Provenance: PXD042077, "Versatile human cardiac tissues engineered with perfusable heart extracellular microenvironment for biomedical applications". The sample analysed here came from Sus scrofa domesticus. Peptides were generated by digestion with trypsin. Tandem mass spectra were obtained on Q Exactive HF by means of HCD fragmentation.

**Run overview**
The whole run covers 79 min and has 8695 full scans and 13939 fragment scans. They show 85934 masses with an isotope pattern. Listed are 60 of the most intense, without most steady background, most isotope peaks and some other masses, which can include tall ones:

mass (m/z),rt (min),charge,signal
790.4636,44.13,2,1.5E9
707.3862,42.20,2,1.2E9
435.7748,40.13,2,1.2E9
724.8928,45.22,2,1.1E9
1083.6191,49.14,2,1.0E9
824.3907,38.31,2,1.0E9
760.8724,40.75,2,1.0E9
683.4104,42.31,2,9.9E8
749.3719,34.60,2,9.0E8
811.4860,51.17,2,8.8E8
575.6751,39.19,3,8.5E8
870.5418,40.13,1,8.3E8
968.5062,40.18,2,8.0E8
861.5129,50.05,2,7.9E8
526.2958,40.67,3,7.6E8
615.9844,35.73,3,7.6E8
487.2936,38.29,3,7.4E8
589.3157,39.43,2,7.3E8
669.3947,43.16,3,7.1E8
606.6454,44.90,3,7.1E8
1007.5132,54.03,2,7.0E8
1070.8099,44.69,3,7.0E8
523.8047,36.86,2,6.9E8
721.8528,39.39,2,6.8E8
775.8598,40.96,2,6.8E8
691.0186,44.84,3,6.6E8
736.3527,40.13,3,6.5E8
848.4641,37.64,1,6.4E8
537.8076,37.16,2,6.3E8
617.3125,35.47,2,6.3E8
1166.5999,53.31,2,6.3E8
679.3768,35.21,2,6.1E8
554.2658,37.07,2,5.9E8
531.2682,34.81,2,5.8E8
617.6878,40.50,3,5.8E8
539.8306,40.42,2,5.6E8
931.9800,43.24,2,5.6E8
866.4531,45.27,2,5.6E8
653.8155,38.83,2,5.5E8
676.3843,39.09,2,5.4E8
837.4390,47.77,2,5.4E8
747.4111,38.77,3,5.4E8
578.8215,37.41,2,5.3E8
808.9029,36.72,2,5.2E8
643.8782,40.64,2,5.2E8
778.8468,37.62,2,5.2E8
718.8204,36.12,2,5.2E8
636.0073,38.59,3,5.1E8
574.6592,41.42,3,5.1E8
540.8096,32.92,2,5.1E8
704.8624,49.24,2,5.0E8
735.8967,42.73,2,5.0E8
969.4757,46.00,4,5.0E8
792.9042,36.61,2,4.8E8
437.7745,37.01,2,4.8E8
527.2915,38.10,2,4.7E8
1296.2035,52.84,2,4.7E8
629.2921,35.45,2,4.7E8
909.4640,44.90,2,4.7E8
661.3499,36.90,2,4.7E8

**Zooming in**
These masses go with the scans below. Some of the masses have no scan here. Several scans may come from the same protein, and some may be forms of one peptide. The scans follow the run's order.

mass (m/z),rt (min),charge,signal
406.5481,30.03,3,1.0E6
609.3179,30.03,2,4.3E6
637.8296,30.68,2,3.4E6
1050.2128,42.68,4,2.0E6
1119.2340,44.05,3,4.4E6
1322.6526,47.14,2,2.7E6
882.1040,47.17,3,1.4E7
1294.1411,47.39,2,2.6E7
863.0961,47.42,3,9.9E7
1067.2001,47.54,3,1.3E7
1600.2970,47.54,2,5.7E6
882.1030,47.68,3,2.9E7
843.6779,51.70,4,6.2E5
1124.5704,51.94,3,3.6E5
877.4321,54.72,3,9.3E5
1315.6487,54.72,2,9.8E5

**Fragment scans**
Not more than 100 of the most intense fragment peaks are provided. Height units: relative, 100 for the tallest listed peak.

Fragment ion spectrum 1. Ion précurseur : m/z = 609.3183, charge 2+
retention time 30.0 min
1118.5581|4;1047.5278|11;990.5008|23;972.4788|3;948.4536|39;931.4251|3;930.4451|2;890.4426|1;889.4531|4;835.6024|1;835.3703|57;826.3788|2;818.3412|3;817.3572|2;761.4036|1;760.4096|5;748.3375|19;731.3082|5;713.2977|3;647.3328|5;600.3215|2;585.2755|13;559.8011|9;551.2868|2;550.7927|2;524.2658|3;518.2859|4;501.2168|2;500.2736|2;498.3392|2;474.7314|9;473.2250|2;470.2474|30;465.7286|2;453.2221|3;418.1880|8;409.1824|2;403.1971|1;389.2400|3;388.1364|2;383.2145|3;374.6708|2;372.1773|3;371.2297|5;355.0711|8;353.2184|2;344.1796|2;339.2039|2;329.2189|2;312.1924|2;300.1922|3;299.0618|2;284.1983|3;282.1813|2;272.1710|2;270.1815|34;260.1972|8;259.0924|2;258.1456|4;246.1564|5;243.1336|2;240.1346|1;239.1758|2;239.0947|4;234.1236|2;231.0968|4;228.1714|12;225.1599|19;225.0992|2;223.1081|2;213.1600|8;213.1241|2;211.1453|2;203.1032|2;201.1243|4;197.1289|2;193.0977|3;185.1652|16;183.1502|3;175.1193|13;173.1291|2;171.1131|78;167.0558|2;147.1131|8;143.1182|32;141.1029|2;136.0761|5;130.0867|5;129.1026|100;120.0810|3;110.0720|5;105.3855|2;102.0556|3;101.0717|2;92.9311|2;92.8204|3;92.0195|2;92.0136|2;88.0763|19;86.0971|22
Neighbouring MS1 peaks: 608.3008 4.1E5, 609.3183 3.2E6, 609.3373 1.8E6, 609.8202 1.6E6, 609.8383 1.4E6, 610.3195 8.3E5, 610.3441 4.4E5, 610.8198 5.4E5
Potential peptides:
1. VAVLSYDSHAR	0.99
Source protein: Collagen type VI alpha 6 chain (COL6A6, A0A8D1BDC1)
Peak assignments: 175.1193: y1 | 246.1564: y2 | 383.2145: y3 | 470.2474: y4 | 585.2755: y5 | 748.3375: y6 | 374.6708: y6(2+) | 835.3703: y7 | 418.1880: y7(2+) | 948.4536: y8 | 474.7314: y8(2+) | 1047.5278: y9 | 524.2658: y9(2+) | 1118.5581: y10 | 171.1131: b2 | 270.1815: b3 | 972.4788: b9 | 453.2221: y4-NH3 | 731.3082: y6-NH3 | 817.3572: y7-H2O | 818.3412: y7-NH3 | 409.1824: y7-H2O(2+) | 930.4451: y8-H2O | 931.4251: y8-NH3 | 465.7286: y8-H2O(2+) | 143.1182: a2 | 173.1291: int(LS-CO) | 185.1652: int(VL-CO) | 201.1243: int(LS) | 213.1600: int(VL) | 225.0992: int(SH) | 282.1813: int(VLS-H2O) | 284.1983: int(AVL) | 300.1922: int(VLS) | 371.2297: int(AVLS) | 86.0971: L/I immonium | 110.0720: H immonium | 136.0761: Y immonium

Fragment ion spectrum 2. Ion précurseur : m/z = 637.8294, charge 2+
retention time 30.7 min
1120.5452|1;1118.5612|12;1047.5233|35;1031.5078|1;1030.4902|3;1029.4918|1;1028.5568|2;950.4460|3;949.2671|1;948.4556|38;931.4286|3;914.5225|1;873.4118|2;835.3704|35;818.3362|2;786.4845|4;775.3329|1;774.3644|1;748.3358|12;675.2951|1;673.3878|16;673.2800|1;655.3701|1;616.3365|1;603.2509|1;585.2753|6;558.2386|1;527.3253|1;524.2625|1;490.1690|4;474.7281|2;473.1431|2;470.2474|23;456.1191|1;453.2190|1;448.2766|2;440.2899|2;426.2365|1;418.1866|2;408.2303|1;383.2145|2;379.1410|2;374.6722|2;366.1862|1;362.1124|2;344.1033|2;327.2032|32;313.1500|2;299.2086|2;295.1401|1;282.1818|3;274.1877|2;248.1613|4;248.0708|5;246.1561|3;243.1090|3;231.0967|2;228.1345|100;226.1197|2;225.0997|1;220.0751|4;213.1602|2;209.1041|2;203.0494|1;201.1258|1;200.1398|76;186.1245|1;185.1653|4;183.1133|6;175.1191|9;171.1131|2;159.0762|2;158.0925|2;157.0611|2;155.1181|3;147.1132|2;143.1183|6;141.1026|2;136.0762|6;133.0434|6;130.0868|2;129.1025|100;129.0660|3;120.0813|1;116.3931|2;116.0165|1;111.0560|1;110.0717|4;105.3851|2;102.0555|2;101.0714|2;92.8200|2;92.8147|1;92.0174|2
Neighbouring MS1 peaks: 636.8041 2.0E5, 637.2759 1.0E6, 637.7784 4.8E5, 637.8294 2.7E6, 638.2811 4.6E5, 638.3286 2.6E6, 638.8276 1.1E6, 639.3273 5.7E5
Relative to scan 1, the neutral mass is about 57.02 Da heavier. Recurring here: scan 1's y6(2+), y7, y7(2+), y8, y8(2+), y9, y9(2+) and y10. Shifted by that mass: that scan's b2 to 228.1345, b3 to 327.2032, b9 to 1029.4918.
Potential peptides:
1. [Carbamidomethyl]-VAVLSYDSHAR	0.80
Source protein: Collagen type VI alpha 6 chain (COL6A6, A0A8D1BDC1), if the peptide is right
Peak assignments: 175.1191: y1 | 246.1561: y2 | 383.2145: y3 | 470.2474: y4 | 585.2753: y5 | 748.3358: y6 | 374.6722: y6(2+) | 835.3704: y7 | 418.1866: y7(2+) | 948.4556: y8 | 474.7281: y8(2+) | 1047.5233: y9 | 524.2625: y9(2+) | 1118.5612: y10 | 228.1345: b2 | 327.2032: b3 | 440.2899: b4 | 1029.4918: b9 | 158.0925: y1-NH3 | 366.1862: y3-NH3 | 453.2190: y4-NH3 | 818.3362: y7-NH3 | 931.4286: y8-NH3 | 1030.4902: y9-NH3 | 129.1025: a1 | 200.1398: a2 | 299.2086: a3 | 143.1183: int(AV-CO) | 171.1131: int(AV) | 185.1653: int(VL-CO) | 209.1041: int(HA) | 213.1602: int(VL) | 225.0997: int(SH) | 110.0717: H immonium | 136.0762: Y immonium

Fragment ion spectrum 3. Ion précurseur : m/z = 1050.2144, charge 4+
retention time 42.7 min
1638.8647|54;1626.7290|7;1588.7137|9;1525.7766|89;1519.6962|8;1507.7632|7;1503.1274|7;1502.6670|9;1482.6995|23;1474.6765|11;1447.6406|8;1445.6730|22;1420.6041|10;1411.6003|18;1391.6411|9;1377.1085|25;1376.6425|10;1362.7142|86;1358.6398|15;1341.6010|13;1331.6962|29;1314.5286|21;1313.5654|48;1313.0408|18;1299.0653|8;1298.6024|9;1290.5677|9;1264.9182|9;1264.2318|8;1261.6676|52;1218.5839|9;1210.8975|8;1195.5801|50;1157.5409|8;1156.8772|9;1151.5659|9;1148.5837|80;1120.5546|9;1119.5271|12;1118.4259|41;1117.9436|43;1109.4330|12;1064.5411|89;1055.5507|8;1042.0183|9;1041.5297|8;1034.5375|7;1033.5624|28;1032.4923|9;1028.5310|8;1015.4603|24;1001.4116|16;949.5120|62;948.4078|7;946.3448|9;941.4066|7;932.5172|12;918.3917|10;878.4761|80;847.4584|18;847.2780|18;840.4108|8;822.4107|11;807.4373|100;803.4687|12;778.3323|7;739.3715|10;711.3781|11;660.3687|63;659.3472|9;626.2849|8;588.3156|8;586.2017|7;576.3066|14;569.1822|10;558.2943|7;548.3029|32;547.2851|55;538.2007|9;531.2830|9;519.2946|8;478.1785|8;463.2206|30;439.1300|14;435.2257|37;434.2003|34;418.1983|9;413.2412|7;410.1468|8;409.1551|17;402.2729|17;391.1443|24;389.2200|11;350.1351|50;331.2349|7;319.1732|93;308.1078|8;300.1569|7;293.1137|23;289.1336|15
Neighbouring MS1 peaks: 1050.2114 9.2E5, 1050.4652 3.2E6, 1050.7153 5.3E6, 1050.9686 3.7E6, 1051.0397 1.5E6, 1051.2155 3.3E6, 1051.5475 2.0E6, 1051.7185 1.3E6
Potential peptides:
1. C[Carbamidomethyl]TFC[Carbamidomethyl]YDVC[Carbamidomethyl]KPDASC[Carbamidomethyl]DQARPPPVQSYMDAAFLLDGSR	0.99
Source protein: Collagen type VI alpha 6 chain (COL6A6, A0A8D1BDC1)
Peak assignments: 319.1732: y3 | 434.2003: y4 | 547.2851: y5 | 660.3687: y6 | 807.4373: y7 | 878.4761: y8 | 949.5120: y9 | 1064.5411: y10 | 1195.5801: y11 | 1358.6398: y12 | 1445.6730: y13 | 1376.6425: y25(2+) | 1482.6995: y27(2+) | 409.1551: b3 | 569.1822: b4 | 847.2780: b6 | 946.3448: b7 | 1117.9436: b18(2+) | 918.3917: b23(3+) | 1420.6041: b24(2+) | 1151.5659: y21-NH3(2+) | 391.1443: b3-H2O | 1109.4330: b18-NH3(2+) | 1411.6003: b24-H2O(2+) | 289.1336: int(C[Carbamidomethyl]K) | 308.1078: int(FC[Carbamidomethyl]) | 439.1300: int(C[Carbamidomethyl]YD) | 519.2946: int(PPPVQ) | 538.2007: int(C[Carbamidomethyl]YDV) | 586.2017: int(FC[Carbamidomethyl]YD)

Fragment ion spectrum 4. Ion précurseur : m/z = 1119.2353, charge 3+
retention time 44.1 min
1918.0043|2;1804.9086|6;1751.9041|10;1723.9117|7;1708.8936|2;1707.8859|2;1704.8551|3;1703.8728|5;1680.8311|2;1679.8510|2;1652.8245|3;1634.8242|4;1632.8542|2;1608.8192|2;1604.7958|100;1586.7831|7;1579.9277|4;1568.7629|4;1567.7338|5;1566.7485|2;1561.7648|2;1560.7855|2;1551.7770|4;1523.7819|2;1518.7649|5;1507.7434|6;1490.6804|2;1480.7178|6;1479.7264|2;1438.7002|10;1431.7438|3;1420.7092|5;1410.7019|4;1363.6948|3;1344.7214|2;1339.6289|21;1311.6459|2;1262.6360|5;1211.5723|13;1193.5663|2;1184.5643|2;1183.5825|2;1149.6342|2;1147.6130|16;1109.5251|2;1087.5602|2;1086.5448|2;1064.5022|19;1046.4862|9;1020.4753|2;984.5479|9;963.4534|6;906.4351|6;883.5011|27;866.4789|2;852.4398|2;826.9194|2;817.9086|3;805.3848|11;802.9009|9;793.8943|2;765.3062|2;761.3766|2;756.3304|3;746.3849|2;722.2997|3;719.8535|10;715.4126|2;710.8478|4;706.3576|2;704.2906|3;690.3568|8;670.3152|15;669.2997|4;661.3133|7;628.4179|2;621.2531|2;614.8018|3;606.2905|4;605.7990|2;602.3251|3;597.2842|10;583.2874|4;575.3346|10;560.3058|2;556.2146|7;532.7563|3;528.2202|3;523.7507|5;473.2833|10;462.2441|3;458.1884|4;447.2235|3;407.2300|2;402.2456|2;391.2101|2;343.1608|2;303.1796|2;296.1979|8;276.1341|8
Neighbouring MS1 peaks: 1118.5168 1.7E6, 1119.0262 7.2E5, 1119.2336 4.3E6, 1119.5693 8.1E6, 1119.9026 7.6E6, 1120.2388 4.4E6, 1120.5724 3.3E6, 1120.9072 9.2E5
Potential peptides:
1. RSFAIDDTGTFQVITVPSGTDYTPALEGLQR	0.99
Source protein: Collagen type VI alpha 6 chain (COL6A6, A0A8D1BDC1)
Peak assignments: 303.1796: y2 | 473.2833: y4 | 602.3251: y5 | 715.4126: y6 | 883.5011: y8 | 984.5479: y9 | 1147.6130: y10 | 1262.6360: y11 | 1363.6948: y12 | 1420.7092: y13 | 1507.7434: y14 | 1604.7958: y15 | 802.9009: y15(2+) | 1703.8728: y16 | 852.4398: y16(2+) | 1804.9086: y17 | 1918.0043: y18 | 391.2101: b3 | 462.2441: b4 | 575.3346: b5 | 690.3568: b6 | 805.3848: b7 | 906.4351: b8 | 963.4534: b9 | 1064.5022: b10 | 532.7563: b10(2+) | 1211.5723: b11 | 606.2905: b11(2+) | 1339.6289: b12 | 670.3152: b12(2+) | 1438.7002: b13 | 719.8535: b13(2+) | 1551.7770: b14 | 1652.8245: b15 | 826.9194: b15(2+) | 1751.9041: b16 | 866.4789: y8-NH3 | 1586.7831: y15-H2O | 793.8943: y15-H2O(2+) | 1046.4862: b10-H2O | 523.7507: b10-H2O(2+) | 1193.5663: b11-H2O | 597.2842: b11-H2O(2+) | 661.3133: b12-H2O(2+) | 1634.8242: b15-H2O | 817.9086: b15-H2O(2+) | 1518.7649: b29-NH3(2+) | 1183.5825: a11 | 1410.7019: a13 | 1523.7819: a14 | 1723.9117: a16 | 276.1341: int(FQ) | 343.1608: int(PSGT) | 447.2235: int(FAID) | 458.1884: int(PSGTD) | 621.2531: int(PSGTDY)

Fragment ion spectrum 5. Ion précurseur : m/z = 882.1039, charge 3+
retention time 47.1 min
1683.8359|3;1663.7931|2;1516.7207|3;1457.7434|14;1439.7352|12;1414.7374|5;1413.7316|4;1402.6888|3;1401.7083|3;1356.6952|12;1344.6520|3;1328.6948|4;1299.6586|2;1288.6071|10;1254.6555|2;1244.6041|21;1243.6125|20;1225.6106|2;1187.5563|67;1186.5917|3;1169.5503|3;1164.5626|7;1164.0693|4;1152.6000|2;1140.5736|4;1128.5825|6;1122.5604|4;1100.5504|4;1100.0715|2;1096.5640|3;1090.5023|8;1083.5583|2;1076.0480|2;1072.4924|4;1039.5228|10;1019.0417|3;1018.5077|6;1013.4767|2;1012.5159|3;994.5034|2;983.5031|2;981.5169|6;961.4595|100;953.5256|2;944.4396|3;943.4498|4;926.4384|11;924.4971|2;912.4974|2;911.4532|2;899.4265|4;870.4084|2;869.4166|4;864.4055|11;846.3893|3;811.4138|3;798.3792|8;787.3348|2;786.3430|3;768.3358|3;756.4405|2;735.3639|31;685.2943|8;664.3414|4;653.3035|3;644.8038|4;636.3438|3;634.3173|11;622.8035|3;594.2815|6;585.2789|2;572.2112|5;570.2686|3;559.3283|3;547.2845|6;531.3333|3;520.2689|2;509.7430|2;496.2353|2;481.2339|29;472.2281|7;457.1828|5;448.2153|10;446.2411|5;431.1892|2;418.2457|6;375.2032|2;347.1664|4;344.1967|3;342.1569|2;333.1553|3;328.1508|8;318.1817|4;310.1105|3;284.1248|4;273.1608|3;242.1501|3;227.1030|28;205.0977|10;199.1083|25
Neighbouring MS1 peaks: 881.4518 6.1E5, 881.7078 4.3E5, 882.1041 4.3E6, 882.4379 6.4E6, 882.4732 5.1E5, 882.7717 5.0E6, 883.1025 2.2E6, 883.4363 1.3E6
Potential peptides:
1. GFLGALLDH[Carbamidomethyl]FDITPEPETSVTGDR	0.70
Source protein: Collagen type VI alpha 6 chain (COL6A6, A0A8D1BDC1), if the peptide is right
Peak assignments: 347.1664: y3 | 448.2153: y4 | 547.2845: y5 | 634.3173: y6 | 735.3639: y7 | 864.4055: y8 | 961.4595: y9 | 481.2339: y9(2+) | 1090.5023: y10 | 1187.5563: y11 | 594.2815: y11(2+) | 1288.6071: y12 | 644.8038: y12(2+) | 1516.7207: y14 | 1663.7931: y15 | 1164.0693: y21(2+) | 205.0977: b2 | 318.1817: b3 | 375.2032: b4 | 446.2411: b5 | 559.3283: b6 | 981.5169: b9 | 1128.5825: b10 | 1243.6125: b11 | 1356.6952: b12 | 1457.7434: b13 | 1683.8359: b15 | 431.1892: y4-NH3 | 846.3893: y8-H2O | 943.4498: y9-H2O | 944.4396: y9-NH3 | 472.2281: y9-H2O(2+) | 1072.4924: y10-H2O | 1169.5503: y11-H2O | 585.2789: y11-H2O(2+) | 1225.6106: b11-H2O | 1439.7352: b13-H2O | 1140.5736: b21-H2O(2+) | 418.2457: a5 | 531.3333: a6 | 953.5256: a9 | 1328.6948: a12 | 199.1083: int(TP) | 227.1030: int(PE) | 242.1501: int(LGA) | 328.1508: int(TPE) | 342.1569: int(H[Carbamidomethyl]F) | 457.1828: int(DH[Carbamidomethyl]F) | 570.2686: int(LDH[Carbamidomethyl]F) | 572.2112: int(DH[Carbamidomethyl]FD) | 1164.5626: y21(2+) M+1

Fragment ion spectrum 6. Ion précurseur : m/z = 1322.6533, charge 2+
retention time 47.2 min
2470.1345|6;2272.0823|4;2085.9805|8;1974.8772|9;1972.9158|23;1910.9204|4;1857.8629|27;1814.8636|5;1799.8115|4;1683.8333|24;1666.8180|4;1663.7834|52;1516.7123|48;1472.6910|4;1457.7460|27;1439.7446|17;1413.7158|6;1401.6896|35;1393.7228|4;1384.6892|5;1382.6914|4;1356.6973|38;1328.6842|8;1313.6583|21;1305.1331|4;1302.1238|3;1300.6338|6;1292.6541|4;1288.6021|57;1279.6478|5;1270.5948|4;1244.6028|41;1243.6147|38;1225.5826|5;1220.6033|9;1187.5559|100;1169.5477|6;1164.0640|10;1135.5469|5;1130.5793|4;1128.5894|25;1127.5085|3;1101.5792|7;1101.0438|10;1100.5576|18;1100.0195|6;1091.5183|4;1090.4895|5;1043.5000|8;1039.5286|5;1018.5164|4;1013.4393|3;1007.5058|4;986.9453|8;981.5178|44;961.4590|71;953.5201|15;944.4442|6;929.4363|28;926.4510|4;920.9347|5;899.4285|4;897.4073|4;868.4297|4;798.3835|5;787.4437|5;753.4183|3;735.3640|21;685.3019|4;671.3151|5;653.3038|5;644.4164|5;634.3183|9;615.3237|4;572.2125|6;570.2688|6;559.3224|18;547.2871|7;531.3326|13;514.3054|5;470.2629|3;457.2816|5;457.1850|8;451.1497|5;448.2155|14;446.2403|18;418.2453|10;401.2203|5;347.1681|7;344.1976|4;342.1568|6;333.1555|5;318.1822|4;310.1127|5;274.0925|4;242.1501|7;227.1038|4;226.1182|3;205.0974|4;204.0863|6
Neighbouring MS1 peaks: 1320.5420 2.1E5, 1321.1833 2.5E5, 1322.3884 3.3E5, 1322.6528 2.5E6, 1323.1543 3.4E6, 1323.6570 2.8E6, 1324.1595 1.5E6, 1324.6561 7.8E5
Potential peptides:
1. GFLGALLDH[Carbamidomethyl]FDITPEPETSVTGDR	0.90
Source protein: Collagen type VI alpha 6 chain (COL6A6, A0A8D1BDC1)
Peak assignments: 347.1681: y3 | 448.2155: y4 | 547.2871: y5 | 634.3183: y6 | 735.3640: y7 | 961.4590: y9 | 1187.5559: y11 | 1288.6021: y12 | 1401.6896: y13 | 1516.7123: y14 | 1663.7834: y15 | 1857.8629: y16 | 929.4363: y16(2+) | 986.9453: y17(2+) | 2085.9805: y18 | 1043.5000: y18(2+) | 1135.5469: y20(2+) | 1164.0640: y21(2+) | 1220.6033: y22(2+) | 205.0974: b2 | 318.1822: b3 | 446.2403: b5 | 559.3224: b6 | 787.4437: b8 | 981.5178: b9 | 1128.5894: b10 | 1243.6147: b11 | 1356.6973: b12 | 1457.7460: b13 | 1683.8333: b15 | 1169.5477: y11-H2O | 1270.5948: y12-H2O | 1091.5183: y19-NH3(2+) | 1439.7446: b13-H2O | 418.2453: a5 | 531.3326: a6 | 953.5201: a9 | 227.1038: int(PE) | 242.1501: int(LGA) | 310.1127: int(DH[Carbamidomethyl]) | 342.1568: int(H[Carbamidomethyl]F) | 457.1850: int(DH[Carbamidomethyl]F) | 570.2688: int(LDH[Carbamidomethyl]F) | 572.2125: int(DH[Carbamidomethyl]FD)

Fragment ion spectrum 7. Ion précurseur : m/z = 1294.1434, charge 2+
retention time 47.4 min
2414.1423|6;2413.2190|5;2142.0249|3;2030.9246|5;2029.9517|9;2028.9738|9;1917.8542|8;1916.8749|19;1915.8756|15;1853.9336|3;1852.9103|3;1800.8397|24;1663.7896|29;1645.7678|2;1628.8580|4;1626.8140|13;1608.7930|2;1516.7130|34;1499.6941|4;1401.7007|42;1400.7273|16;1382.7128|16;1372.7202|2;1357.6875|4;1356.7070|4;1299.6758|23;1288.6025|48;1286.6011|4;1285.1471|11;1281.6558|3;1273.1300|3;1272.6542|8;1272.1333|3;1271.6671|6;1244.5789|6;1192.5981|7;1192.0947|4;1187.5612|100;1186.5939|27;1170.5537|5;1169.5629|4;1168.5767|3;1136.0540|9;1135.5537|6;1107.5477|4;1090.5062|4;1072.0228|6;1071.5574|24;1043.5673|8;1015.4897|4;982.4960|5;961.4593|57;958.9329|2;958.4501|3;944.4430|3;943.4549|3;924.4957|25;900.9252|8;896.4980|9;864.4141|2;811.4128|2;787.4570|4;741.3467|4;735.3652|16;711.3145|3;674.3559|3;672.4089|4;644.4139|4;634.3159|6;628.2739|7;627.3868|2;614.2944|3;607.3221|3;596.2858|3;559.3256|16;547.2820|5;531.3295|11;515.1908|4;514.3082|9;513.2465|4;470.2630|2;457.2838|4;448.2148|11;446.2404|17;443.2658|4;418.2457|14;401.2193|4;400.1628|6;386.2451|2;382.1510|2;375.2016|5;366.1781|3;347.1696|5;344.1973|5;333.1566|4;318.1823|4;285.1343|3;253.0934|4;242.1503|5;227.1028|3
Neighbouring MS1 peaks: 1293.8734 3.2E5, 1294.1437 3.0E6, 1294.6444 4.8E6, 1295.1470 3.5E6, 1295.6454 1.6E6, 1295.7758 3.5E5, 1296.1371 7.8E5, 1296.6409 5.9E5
Against scan 6, this peptide measures about 57.02 Da lighter. Recurring here: scan 6's y6, y7, y9, y11, y12, y13, y14 and y15. Shifted by that mass: scan 6's b9 to 924.4957, b10 to 1071.5574, b11 to 1186.5939, b12 to 1299.6758, b13 to 1400.7273.
Potential peptides:
1. GFLGALLDHFDITPEPETSVTGDR	0.99
Source protein: Collagen type VI alpha 6 chain (COL6A6, A0A8D1BDC1)
Peak assignments: 347.1696: y3 | 448.2148: y4 | 547.2820: y5 | 634.3159: y6 | 735.3652: y7 | 864.4141: y8 | 961.4593: y9 | 1090.5062: y10 | 1187.5612: y11 | 1288.6025: y12 | 1401.7007: y13 | 1516.7130: y14 | 1663.7896: y15 | 1800.8397: y16 | 900.9252: y16(2+) | 1915.8756: y17 | 958.4501: y17(2+) | 2028.9738: y18 | 2142.0249: y19 | 1135.5537: y21(2+) | 1192.0947: y22(2+) | 318.1823: b3 | 375.2016: b4 | 446.2404: b5 | 559.3256: b6 | 672.4089: b7 | 924.4957: b9 | 1071.5574: b10 | 1186.5939: b11 | 1299.6758: b12 | 1400.7273: b13 | 1626.8140: b15 | 1852.9103: b17 | 943.4549: y9-H2O | 944.4430: y9-NH3 | 1169.5629: y11-H2O | 1499.6941: y14-NH3 | 1645.7678: y15-H2O | 1168.5767: b11-H2O | 1281.6558: b12-H2O | 1382.7128: b13-H2O | 1608.7930: b15-H2O | 418.2457: a5 | 531.3295: a6 | 644.4139: a7 | 896.4980: a9 | 1043.5673: a10 | 1372.7202: a13 | 1285.1471: prec-H2O(2+) | 227.1028: int(PE) | 242.1503: int(LGA) | 253.0934: int(DH) | 285.1343: int(HF) | 366.1781: int(LDH) | 400.1628: int(DHF) | 513.2465: int(LDHF) | 515.1908: int(DHFD) | 1136.0540: y21(2+) M+1 | 1192.5981: y22(2+) M+1 | 1916.8749: y17 M+1

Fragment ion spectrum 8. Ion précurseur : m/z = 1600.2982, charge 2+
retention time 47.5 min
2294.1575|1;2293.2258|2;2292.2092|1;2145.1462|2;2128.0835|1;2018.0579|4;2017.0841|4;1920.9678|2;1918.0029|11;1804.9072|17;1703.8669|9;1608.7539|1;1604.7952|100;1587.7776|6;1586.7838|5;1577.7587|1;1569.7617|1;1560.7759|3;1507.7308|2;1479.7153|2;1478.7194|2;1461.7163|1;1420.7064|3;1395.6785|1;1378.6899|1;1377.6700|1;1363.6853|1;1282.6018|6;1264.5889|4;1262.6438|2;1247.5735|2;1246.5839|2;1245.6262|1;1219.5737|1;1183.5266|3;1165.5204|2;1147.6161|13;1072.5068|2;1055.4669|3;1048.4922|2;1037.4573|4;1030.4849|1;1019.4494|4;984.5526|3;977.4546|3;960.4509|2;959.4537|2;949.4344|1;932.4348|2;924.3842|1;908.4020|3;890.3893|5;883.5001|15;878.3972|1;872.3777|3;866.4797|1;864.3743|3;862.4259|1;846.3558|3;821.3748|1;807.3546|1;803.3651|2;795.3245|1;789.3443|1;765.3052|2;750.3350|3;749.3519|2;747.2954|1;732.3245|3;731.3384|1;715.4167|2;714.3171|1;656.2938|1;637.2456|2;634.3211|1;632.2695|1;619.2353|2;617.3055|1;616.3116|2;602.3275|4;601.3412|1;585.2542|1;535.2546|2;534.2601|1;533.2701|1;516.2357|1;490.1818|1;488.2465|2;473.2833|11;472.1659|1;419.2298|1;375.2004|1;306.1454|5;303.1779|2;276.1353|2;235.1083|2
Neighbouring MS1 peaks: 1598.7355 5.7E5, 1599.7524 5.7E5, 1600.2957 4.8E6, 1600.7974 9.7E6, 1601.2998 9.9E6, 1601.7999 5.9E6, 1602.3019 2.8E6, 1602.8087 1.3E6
Against scan 4, this peptide measures about 156.10 Da lighter. The peaks in common include scan 4's y11, y12, y13, y14, y15, y16, y17 and y18. Moved by the same mass: that scan's b3 to 235.1083 (b2 here), b4 to 306.1454 (b3 here), b5 to 419.2298 (b4 here), b6 to 534.2601 (b5 here), b8 to 750.3350 (b7 here).
Potential peptides:
1. SFAIDDTGTFQVITVPSGTDYTPALEGLQR	0.99
Source protein: Collagen type VI alpha 6 chain (COL6A6, A0A8D1BDC1)
Peak assignments: 303.1779: y2 | 473.2833: y4 | 602.3275: y5 | 715.4167: y6 | 883.5001: y8 | 984.5526: y9 | 1147.6161: y10 | 1262.6438: y11 | 1363.6853: y12 | 1420.7064: y13 | 1507.7308: y14 | 1604.7952: y15 | 1703.8669: y16 | 1804.9072: y17 | 1918.0029: y18 | 2017.0841: y19 | 2145.1462: y20 | 2292.2092: y21 | 235.1083: b2 | 306.1454: b3 | 419.2298: b4 | 534.2601: b5 | 750.3350: b7 | 807.3546: b8 | 908.4020: b9 | 1055.4669: b10 | 1183.5266: b11 | 1282.6018: b12 | 1395.6785: b13 | 866.4797: y8-NH3 | 1245.6262: y11-NH3 | 1586.7838: y15-H2O | 1587.7776: y15-NH3 | 2128.0835: y20-NH3 | 732.3245: b7-H2O | 789.3443: b8-H2O | 890.3893: b9-H2O | 1037.4573: b10-H2O | 1165.5204: b11-H2O | 1264.5889: b12-H2O | 1377.6700: b13-H2O | 1478.7194: b14-H2O | 1479.7153: b14-NH3 | 276.1353: int(FQ) | 2293.2258: y21 M+1

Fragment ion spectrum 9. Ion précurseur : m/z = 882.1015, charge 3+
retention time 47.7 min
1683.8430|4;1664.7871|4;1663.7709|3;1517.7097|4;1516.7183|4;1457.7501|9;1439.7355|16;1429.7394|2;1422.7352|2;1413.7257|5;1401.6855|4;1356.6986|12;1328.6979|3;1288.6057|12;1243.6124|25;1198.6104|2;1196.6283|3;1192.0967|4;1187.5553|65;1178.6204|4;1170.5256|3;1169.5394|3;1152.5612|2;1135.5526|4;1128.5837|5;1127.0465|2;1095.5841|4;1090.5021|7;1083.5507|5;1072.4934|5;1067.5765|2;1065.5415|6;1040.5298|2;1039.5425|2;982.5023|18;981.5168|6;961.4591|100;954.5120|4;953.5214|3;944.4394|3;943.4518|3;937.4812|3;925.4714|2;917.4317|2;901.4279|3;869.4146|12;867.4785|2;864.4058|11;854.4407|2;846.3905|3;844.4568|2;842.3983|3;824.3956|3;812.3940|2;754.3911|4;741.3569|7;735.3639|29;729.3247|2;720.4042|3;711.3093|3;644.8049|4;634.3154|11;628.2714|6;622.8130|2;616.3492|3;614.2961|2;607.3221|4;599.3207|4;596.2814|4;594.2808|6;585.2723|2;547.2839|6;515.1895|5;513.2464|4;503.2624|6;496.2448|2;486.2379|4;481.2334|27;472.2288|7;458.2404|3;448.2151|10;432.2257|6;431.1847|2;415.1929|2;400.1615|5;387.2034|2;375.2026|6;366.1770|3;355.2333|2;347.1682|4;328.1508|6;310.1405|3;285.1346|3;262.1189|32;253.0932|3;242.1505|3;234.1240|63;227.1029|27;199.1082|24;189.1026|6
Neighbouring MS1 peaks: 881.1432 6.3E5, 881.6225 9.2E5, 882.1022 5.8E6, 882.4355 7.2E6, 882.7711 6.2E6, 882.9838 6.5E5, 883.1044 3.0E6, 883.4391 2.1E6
Same neutral mass as scan 6, in a different charge state and at about the same time. A modification may sit on another residue here, which would move the fragments between the two sites. The peaks in common include scan 6's y6, y7, y9, y11, y12, y13, y14 and y15.
Potential peptides:
1. [Carbamidomethyl]-GFLGALLDHFDITPEPETSVTGDR	0.65
Source protein: Collagen type VI alpha 6 chain (COL6A6, A0A8D1BDC1), if the peptide is right
Peak assignments: 347.1682: y3 | 448.2151: y4 | 547.2839: y5 | 634.3154: y6 | 735.3639: y7 | 864.4058: y8 | 961.4591: y9 | 481.2334: y9(2+) | 1090.5021: y10 | 1187.5553: y11 | 594.2808: y11(2+) | 1288.6057: y12 | 644.8049: y12(2+) | 1401.6855: y13 | 1516.7183: y14 | 1663.7709: y15 | 1135.5526: y21(2+) | 1192.0967: y22(2+) | 262.1189: b2 | 375.2026: b3 | 432.2257: b4 | 503.2624: b5 | 616.3492: b6 | 844.4568: b8 | 981.5168: b9 | 1128.5837: b10 | 1243.6124: b11 | 1356.6986: b12 | 1457.7501: b13 | 1683.8430: b15 | 431.1847: y4-NH3 | 846.3905: y8-H2O | 943.4518: y9-H2O | 944.4394: y9-NH3 | 472.2288: y9-H2O(2+) | 1072.4934: y10-H2O | 1169.5394: y11-H2O | 1170.5256: y11-NH3 | 585.2723: y11-H2O(2+) | 1127.0465: y21-NH3(2+) | 1439.7355: b13-H2O | 234.1240: a2 | 953.5214: a9 | 1328.6979: a12 | 199.1082: int(TP) | 227.1029: int(PE) | 242.1505: int(LGA) | 253.0932: int(DH) | 285.1346: int(HF) | 310.1405: int(TPE-H2O) | 328.1508: int(TPE) | 355.2333: int(LGAL) | 366.1770: int(LDH) | 400.1615: int(DHF) | 513.2464: int(LDHF) | 515.1895: int(DHFD) | 1517.7097: y14 M+1 | 1664.7871: y15 M+1

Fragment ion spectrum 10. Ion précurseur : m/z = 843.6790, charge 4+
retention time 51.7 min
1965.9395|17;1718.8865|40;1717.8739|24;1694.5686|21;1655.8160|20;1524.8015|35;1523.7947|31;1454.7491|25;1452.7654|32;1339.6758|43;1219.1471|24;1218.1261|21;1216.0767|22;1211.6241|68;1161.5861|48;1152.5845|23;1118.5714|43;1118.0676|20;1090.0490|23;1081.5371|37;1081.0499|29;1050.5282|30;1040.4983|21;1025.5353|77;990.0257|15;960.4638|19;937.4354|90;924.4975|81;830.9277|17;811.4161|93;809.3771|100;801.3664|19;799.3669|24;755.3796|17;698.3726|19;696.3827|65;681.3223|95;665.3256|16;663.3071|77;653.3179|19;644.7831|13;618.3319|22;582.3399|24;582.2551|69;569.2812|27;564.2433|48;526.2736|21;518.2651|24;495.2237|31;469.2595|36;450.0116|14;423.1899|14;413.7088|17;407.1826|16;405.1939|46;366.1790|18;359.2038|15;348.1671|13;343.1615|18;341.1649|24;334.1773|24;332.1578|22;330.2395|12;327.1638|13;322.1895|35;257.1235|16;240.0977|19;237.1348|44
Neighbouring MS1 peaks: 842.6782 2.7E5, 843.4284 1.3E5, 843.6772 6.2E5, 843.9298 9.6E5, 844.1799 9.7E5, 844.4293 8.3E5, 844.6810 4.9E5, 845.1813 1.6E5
Potential peptides:
1. HVEESVQQLSGEAFIGHALQWTLDNIFFR	0.99
Source protein: Collagen type VI alpha 6 chain (COL6A6, A0A8D1BDC1)
Peak assignments: 322.1895: y2 | 469.2595: y3 | 582.3399: y4 | 696.3827: y5 | 811.4161: y6 | 924.4975: y7 | 1025.5353: y8 | 1211.6241: y9 | 1339.6758: y10 | 1452.7654: y11 | 1523.7947: y12 | 830.9277: y13(2+) | 1717.8739: y14 | 1118.0676: y19(2+) | 1161.5861: y20(2+) | 1218.1261: y21(2+) | 237.1348: b2 | 366.1790: b3 | 495.2237: b4 | 582.2551: b5 | 681.3223: b6 | 341.1649: b6(2+) | 809.3771: b7 | 405.1939: b7(2+) | 937.4354: b8 | 1050.5282: b9 | 569.2812: b10(2+) | 960.4638: b18(2+) | 1081.0499: b20(2+) | 1152.5845: y20-H2O(2+) | 348.1671: b3-H2O | 564.2433: b5-H2O | 663.3071: b6-H2O | 332.1578: b6-H2O(2+) | 653.3179: b12-H2O(2+) | 1216.0767: b22-NH3(2+) | 257.1235: int(QQ) | 343.1615: int(LDN) | 1118.5714: y19(2+) M+1 | 1524.8015: y12 M+1 | 1718.8865: y14 M+1

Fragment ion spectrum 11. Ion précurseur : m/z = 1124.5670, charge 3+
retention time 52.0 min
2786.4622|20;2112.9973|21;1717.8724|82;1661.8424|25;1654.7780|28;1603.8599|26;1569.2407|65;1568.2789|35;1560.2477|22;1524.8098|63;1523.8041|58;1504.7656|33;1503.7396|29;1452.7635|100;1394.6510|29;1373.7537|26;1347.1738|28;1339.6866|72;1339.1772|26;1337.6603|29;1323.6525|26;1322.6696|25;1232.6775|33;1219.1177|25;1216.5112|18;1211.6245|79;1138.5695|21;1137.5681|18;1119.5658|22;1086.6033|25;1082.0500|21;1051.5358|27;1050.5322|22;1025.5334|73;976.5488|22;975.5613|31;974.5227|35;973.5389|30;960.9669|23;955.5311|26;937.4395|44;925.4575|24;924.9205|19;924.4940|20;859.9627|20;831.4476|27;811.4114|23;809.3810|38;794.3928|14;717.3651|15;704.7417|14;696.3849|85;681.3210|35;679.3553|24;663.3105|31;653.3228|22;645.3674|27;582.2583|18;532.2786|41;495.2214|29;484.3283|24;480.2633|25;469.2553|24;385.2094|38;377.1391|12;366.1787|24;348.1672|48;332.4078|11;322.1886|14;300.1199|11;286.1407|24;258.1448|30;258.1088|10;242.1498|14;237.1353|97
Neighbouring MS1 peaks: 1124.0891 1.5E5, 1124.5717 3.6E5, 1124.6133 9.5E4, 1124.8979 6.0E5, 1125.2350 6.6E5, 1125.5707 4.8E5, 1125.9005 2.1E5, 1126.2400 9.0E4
The same neutral mass as scan 10, at another charge and at about the same time. Shared peaks include scan 10's y6, y7, y8, y9, y10, y11, y12 and y14.
Potential peptides:
1. HVEESVQQLSGEAFIGHALQWTLDNIFFR	0.99
Source protein: Collagen type VI alpha 6 chain (COL6A6, A0A8D1BDC1)
Peak assignments: 322.1886: y2 | 469.2553: y3 | 696.3849: y5 | 811.4114: y6 | 924.4940: y7 | 1025.5334: y8 | 1211.6245: y9 | 1339.6866: y10 | 1452.7635: y11 | 1523.8041: y12 | 1717.8724: y14 | 1568.2789: y27(2+) | 237.1353: b2 | 366.1787: b3 | 495.2214: b4 | 582.2583: b5 | 681.3210: b6 | 809.3810: b7 | 937.4395: b8 | 1050.5322: b9 | 1137.5681: b10 | 1394.6510: b13 | 679.3553: y5-NH3 | 794.3928: y6-NH3 | 1322.6696: y10-NH3 | 1337.6603: y23-NH3(2+) | 348.1672: b3-H2O | 663.3105: b6-H2O | 653.3228: a6 | 242.1498: int(QL) | 258.1088: int(GEA) | 258.1448: int(LSG) | 1051.5358: b9 M+1 | 1138.5695: b10 M+1 | 1524.8098: y12 M+1

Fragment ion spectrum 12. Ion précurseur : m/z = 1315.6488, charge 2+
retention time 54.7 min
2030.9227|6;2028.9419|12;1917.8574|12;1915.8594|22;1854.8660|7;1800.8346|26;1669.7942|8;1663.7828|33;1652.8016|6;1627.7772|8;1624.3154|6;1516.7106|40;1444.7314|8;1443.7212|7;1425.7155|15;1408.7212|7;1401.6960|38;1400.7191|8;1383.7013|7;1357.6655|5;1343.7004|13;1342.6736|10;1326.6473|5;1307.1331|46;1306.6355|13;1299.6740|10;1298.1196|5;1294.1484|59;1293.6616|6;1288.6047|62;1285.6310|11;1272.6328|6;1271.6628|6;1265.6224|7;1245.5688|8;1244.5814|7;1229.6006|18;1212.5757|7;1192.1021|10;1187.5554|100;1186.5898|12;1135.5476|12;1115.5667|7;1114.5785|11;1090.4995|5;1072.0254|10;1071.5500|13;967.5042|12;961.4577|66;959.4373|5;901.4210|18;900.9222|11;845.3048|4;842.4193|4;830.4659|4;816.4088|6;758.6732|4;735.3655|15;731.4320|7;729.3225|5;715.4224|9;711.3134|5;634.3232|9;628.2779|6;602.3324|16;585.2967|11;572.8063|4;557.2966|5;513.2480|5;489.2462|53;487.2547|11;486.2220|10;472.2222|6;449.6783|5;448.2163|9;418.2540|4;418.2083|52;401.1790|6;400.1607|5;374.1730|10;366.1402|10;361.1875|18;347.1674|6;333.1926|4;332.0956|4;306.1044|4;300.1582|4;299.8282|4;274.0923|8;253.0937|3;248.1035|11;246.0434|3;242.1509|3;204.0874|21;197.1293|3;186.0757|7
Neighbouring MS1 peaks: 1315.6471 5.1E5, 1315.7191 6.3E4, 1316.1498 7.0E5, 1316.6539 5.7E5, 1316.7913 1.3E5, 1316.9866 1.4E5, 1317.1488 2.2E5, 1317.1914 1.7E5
Against scan 6, the neutral mass is about 14.01 Da lighter. Shared peaks include scan 6's y6, y7, y9, y11, y12, y13, y14 and y15. Shifted by that mass: that scan's b9 to 967.5042, b10 to 1114.5785, b11 to 1229.6006, b12 to 1342.6736, b13 to 1443.7212.
Potential peptides:
1. [Carbamyl]-GFLGALLDHFDITPEPETSVTGDR	0.85
Source protein: Collagen type VI alpha 6 chain (COL6A6, A0A8D1BDC1)
Peak assignments: 347.1674: y3 | 448.2163: y4 | 634.3232: y6 | 735.3655: y7 | 961.4577: y9 | 1090.4995: y10 | 1187.5554: y11 | 1288.6047: y12 | 1401.6960: y13 | 1516.7106: y14 | 1663.7828: y15 | 1800.8346: y16 | 900.9222: y16(2+) | 1915.8594: y17 | 2028.9419: y18 | 1135.5476: y21(2+) | 1192.1021: y22(2+) | 1265.6224: y23(2+) | 248.1035: b2 | 361.1875: b3 | 418.2083: b4 | 489.2462: b5 | 602.3324: b6 | 715.4224: b7 | 967.5042: b9 | 1114.5785: b10 | 1229.6006: b11 | 1342.6736: b12 | 1443.7212: b13 | 1669.7942: b15 | 1383.7013: y13-H2O | 1425.7155: b13-H2O | 333.1926: a3 | 1306.6355: prec-H2O(2+) | 1307.1331: prec-NH3(2+) | 242.1509: int(LGA) | 253.0937: int(DH) | 400.1607: int(DHF) | 513.2480: int(LDHF) | 901.4210: y16(2+) M+1 | 1444.7314: b13 M+1

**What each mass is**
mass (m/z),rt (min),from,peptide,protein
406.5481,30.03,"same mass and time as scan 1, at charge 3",VAVLSYDSHAR,COL6A6
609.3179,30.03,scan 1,VAVLSYDSHAR,COL6A6
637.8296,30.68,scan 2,[Carbamidomethyl]-VAVLSYDSHAR (uncertain),"COL6A6, if the peptide is right"
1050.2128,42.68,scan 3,C[Carbamidomethyl]TFC[Carbamidomethyl]YDVC[Carbamidomethyl]KPDASC[Carbamidomethyl]DQARPPPVQSYMDAAFLLDGSR,COL6A6
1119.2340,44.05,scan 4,RSFAIDDTGTFQVITVPSGTDYTPALEGLQR,COL6A6
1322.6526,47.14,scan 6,GFLGALLDH[Carbamidomethyl]FDITPEPETSVTGDR,COL6A6
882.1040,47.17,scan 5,GFLGALLDH[Carbamidomethyl]FDITPEPETSVTGDR (uncertain),"COL6A6, if the peptide is right"
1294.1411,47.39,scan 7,GFLGALLDHFDITPEPETSVTGDR,COL6A6
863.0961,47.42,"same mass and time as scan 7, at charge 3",GFLGALLDHFDITPEPETSVTGDR,COL6A6
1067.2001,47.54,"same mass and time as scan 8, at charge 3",SFAIDDTGTFQVITVPSGTDYTPALEGLQR,COL6A6
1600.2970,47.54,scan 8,SFAIDDTGTFQVITVPSGTDYTPALEGLQR,COL6A6
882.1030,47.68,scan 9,[Carbamidomethyl]-GFLGALLDHFDITPEPETSVTGDR (uncertain),"COL6A6, if the peptide is right"
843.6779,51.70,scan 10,HVEESVQQLSGEAFIGHALQWTLDNIFFR,COL6A6
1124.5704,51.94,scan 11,HVEESVQQLSGEAFIGHALQWTLDNIFFR,COL6A6
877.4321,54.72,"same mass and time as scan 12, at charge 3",[Carbamyl]-GFLGALLDHFDITPEPETSVTGDR,COL6A6
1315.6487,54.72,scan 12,[Carbamyl]-GFLGALLDHFDITPEPETSVTGDR,COL6A6

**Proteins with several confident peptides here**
- Scans 1, 3, 4, 6, 7, 8, 10, 11 and 12: 6 peptides of Collagen type VI alpha 6 chain (COL6A6, A0A8D1BDC1). These scans cover residues 1798-1808, 1906-1972, 1984-2007 and 2045-2073 of its 2268 residues. Scans 2, 5 and 9 may belong here too.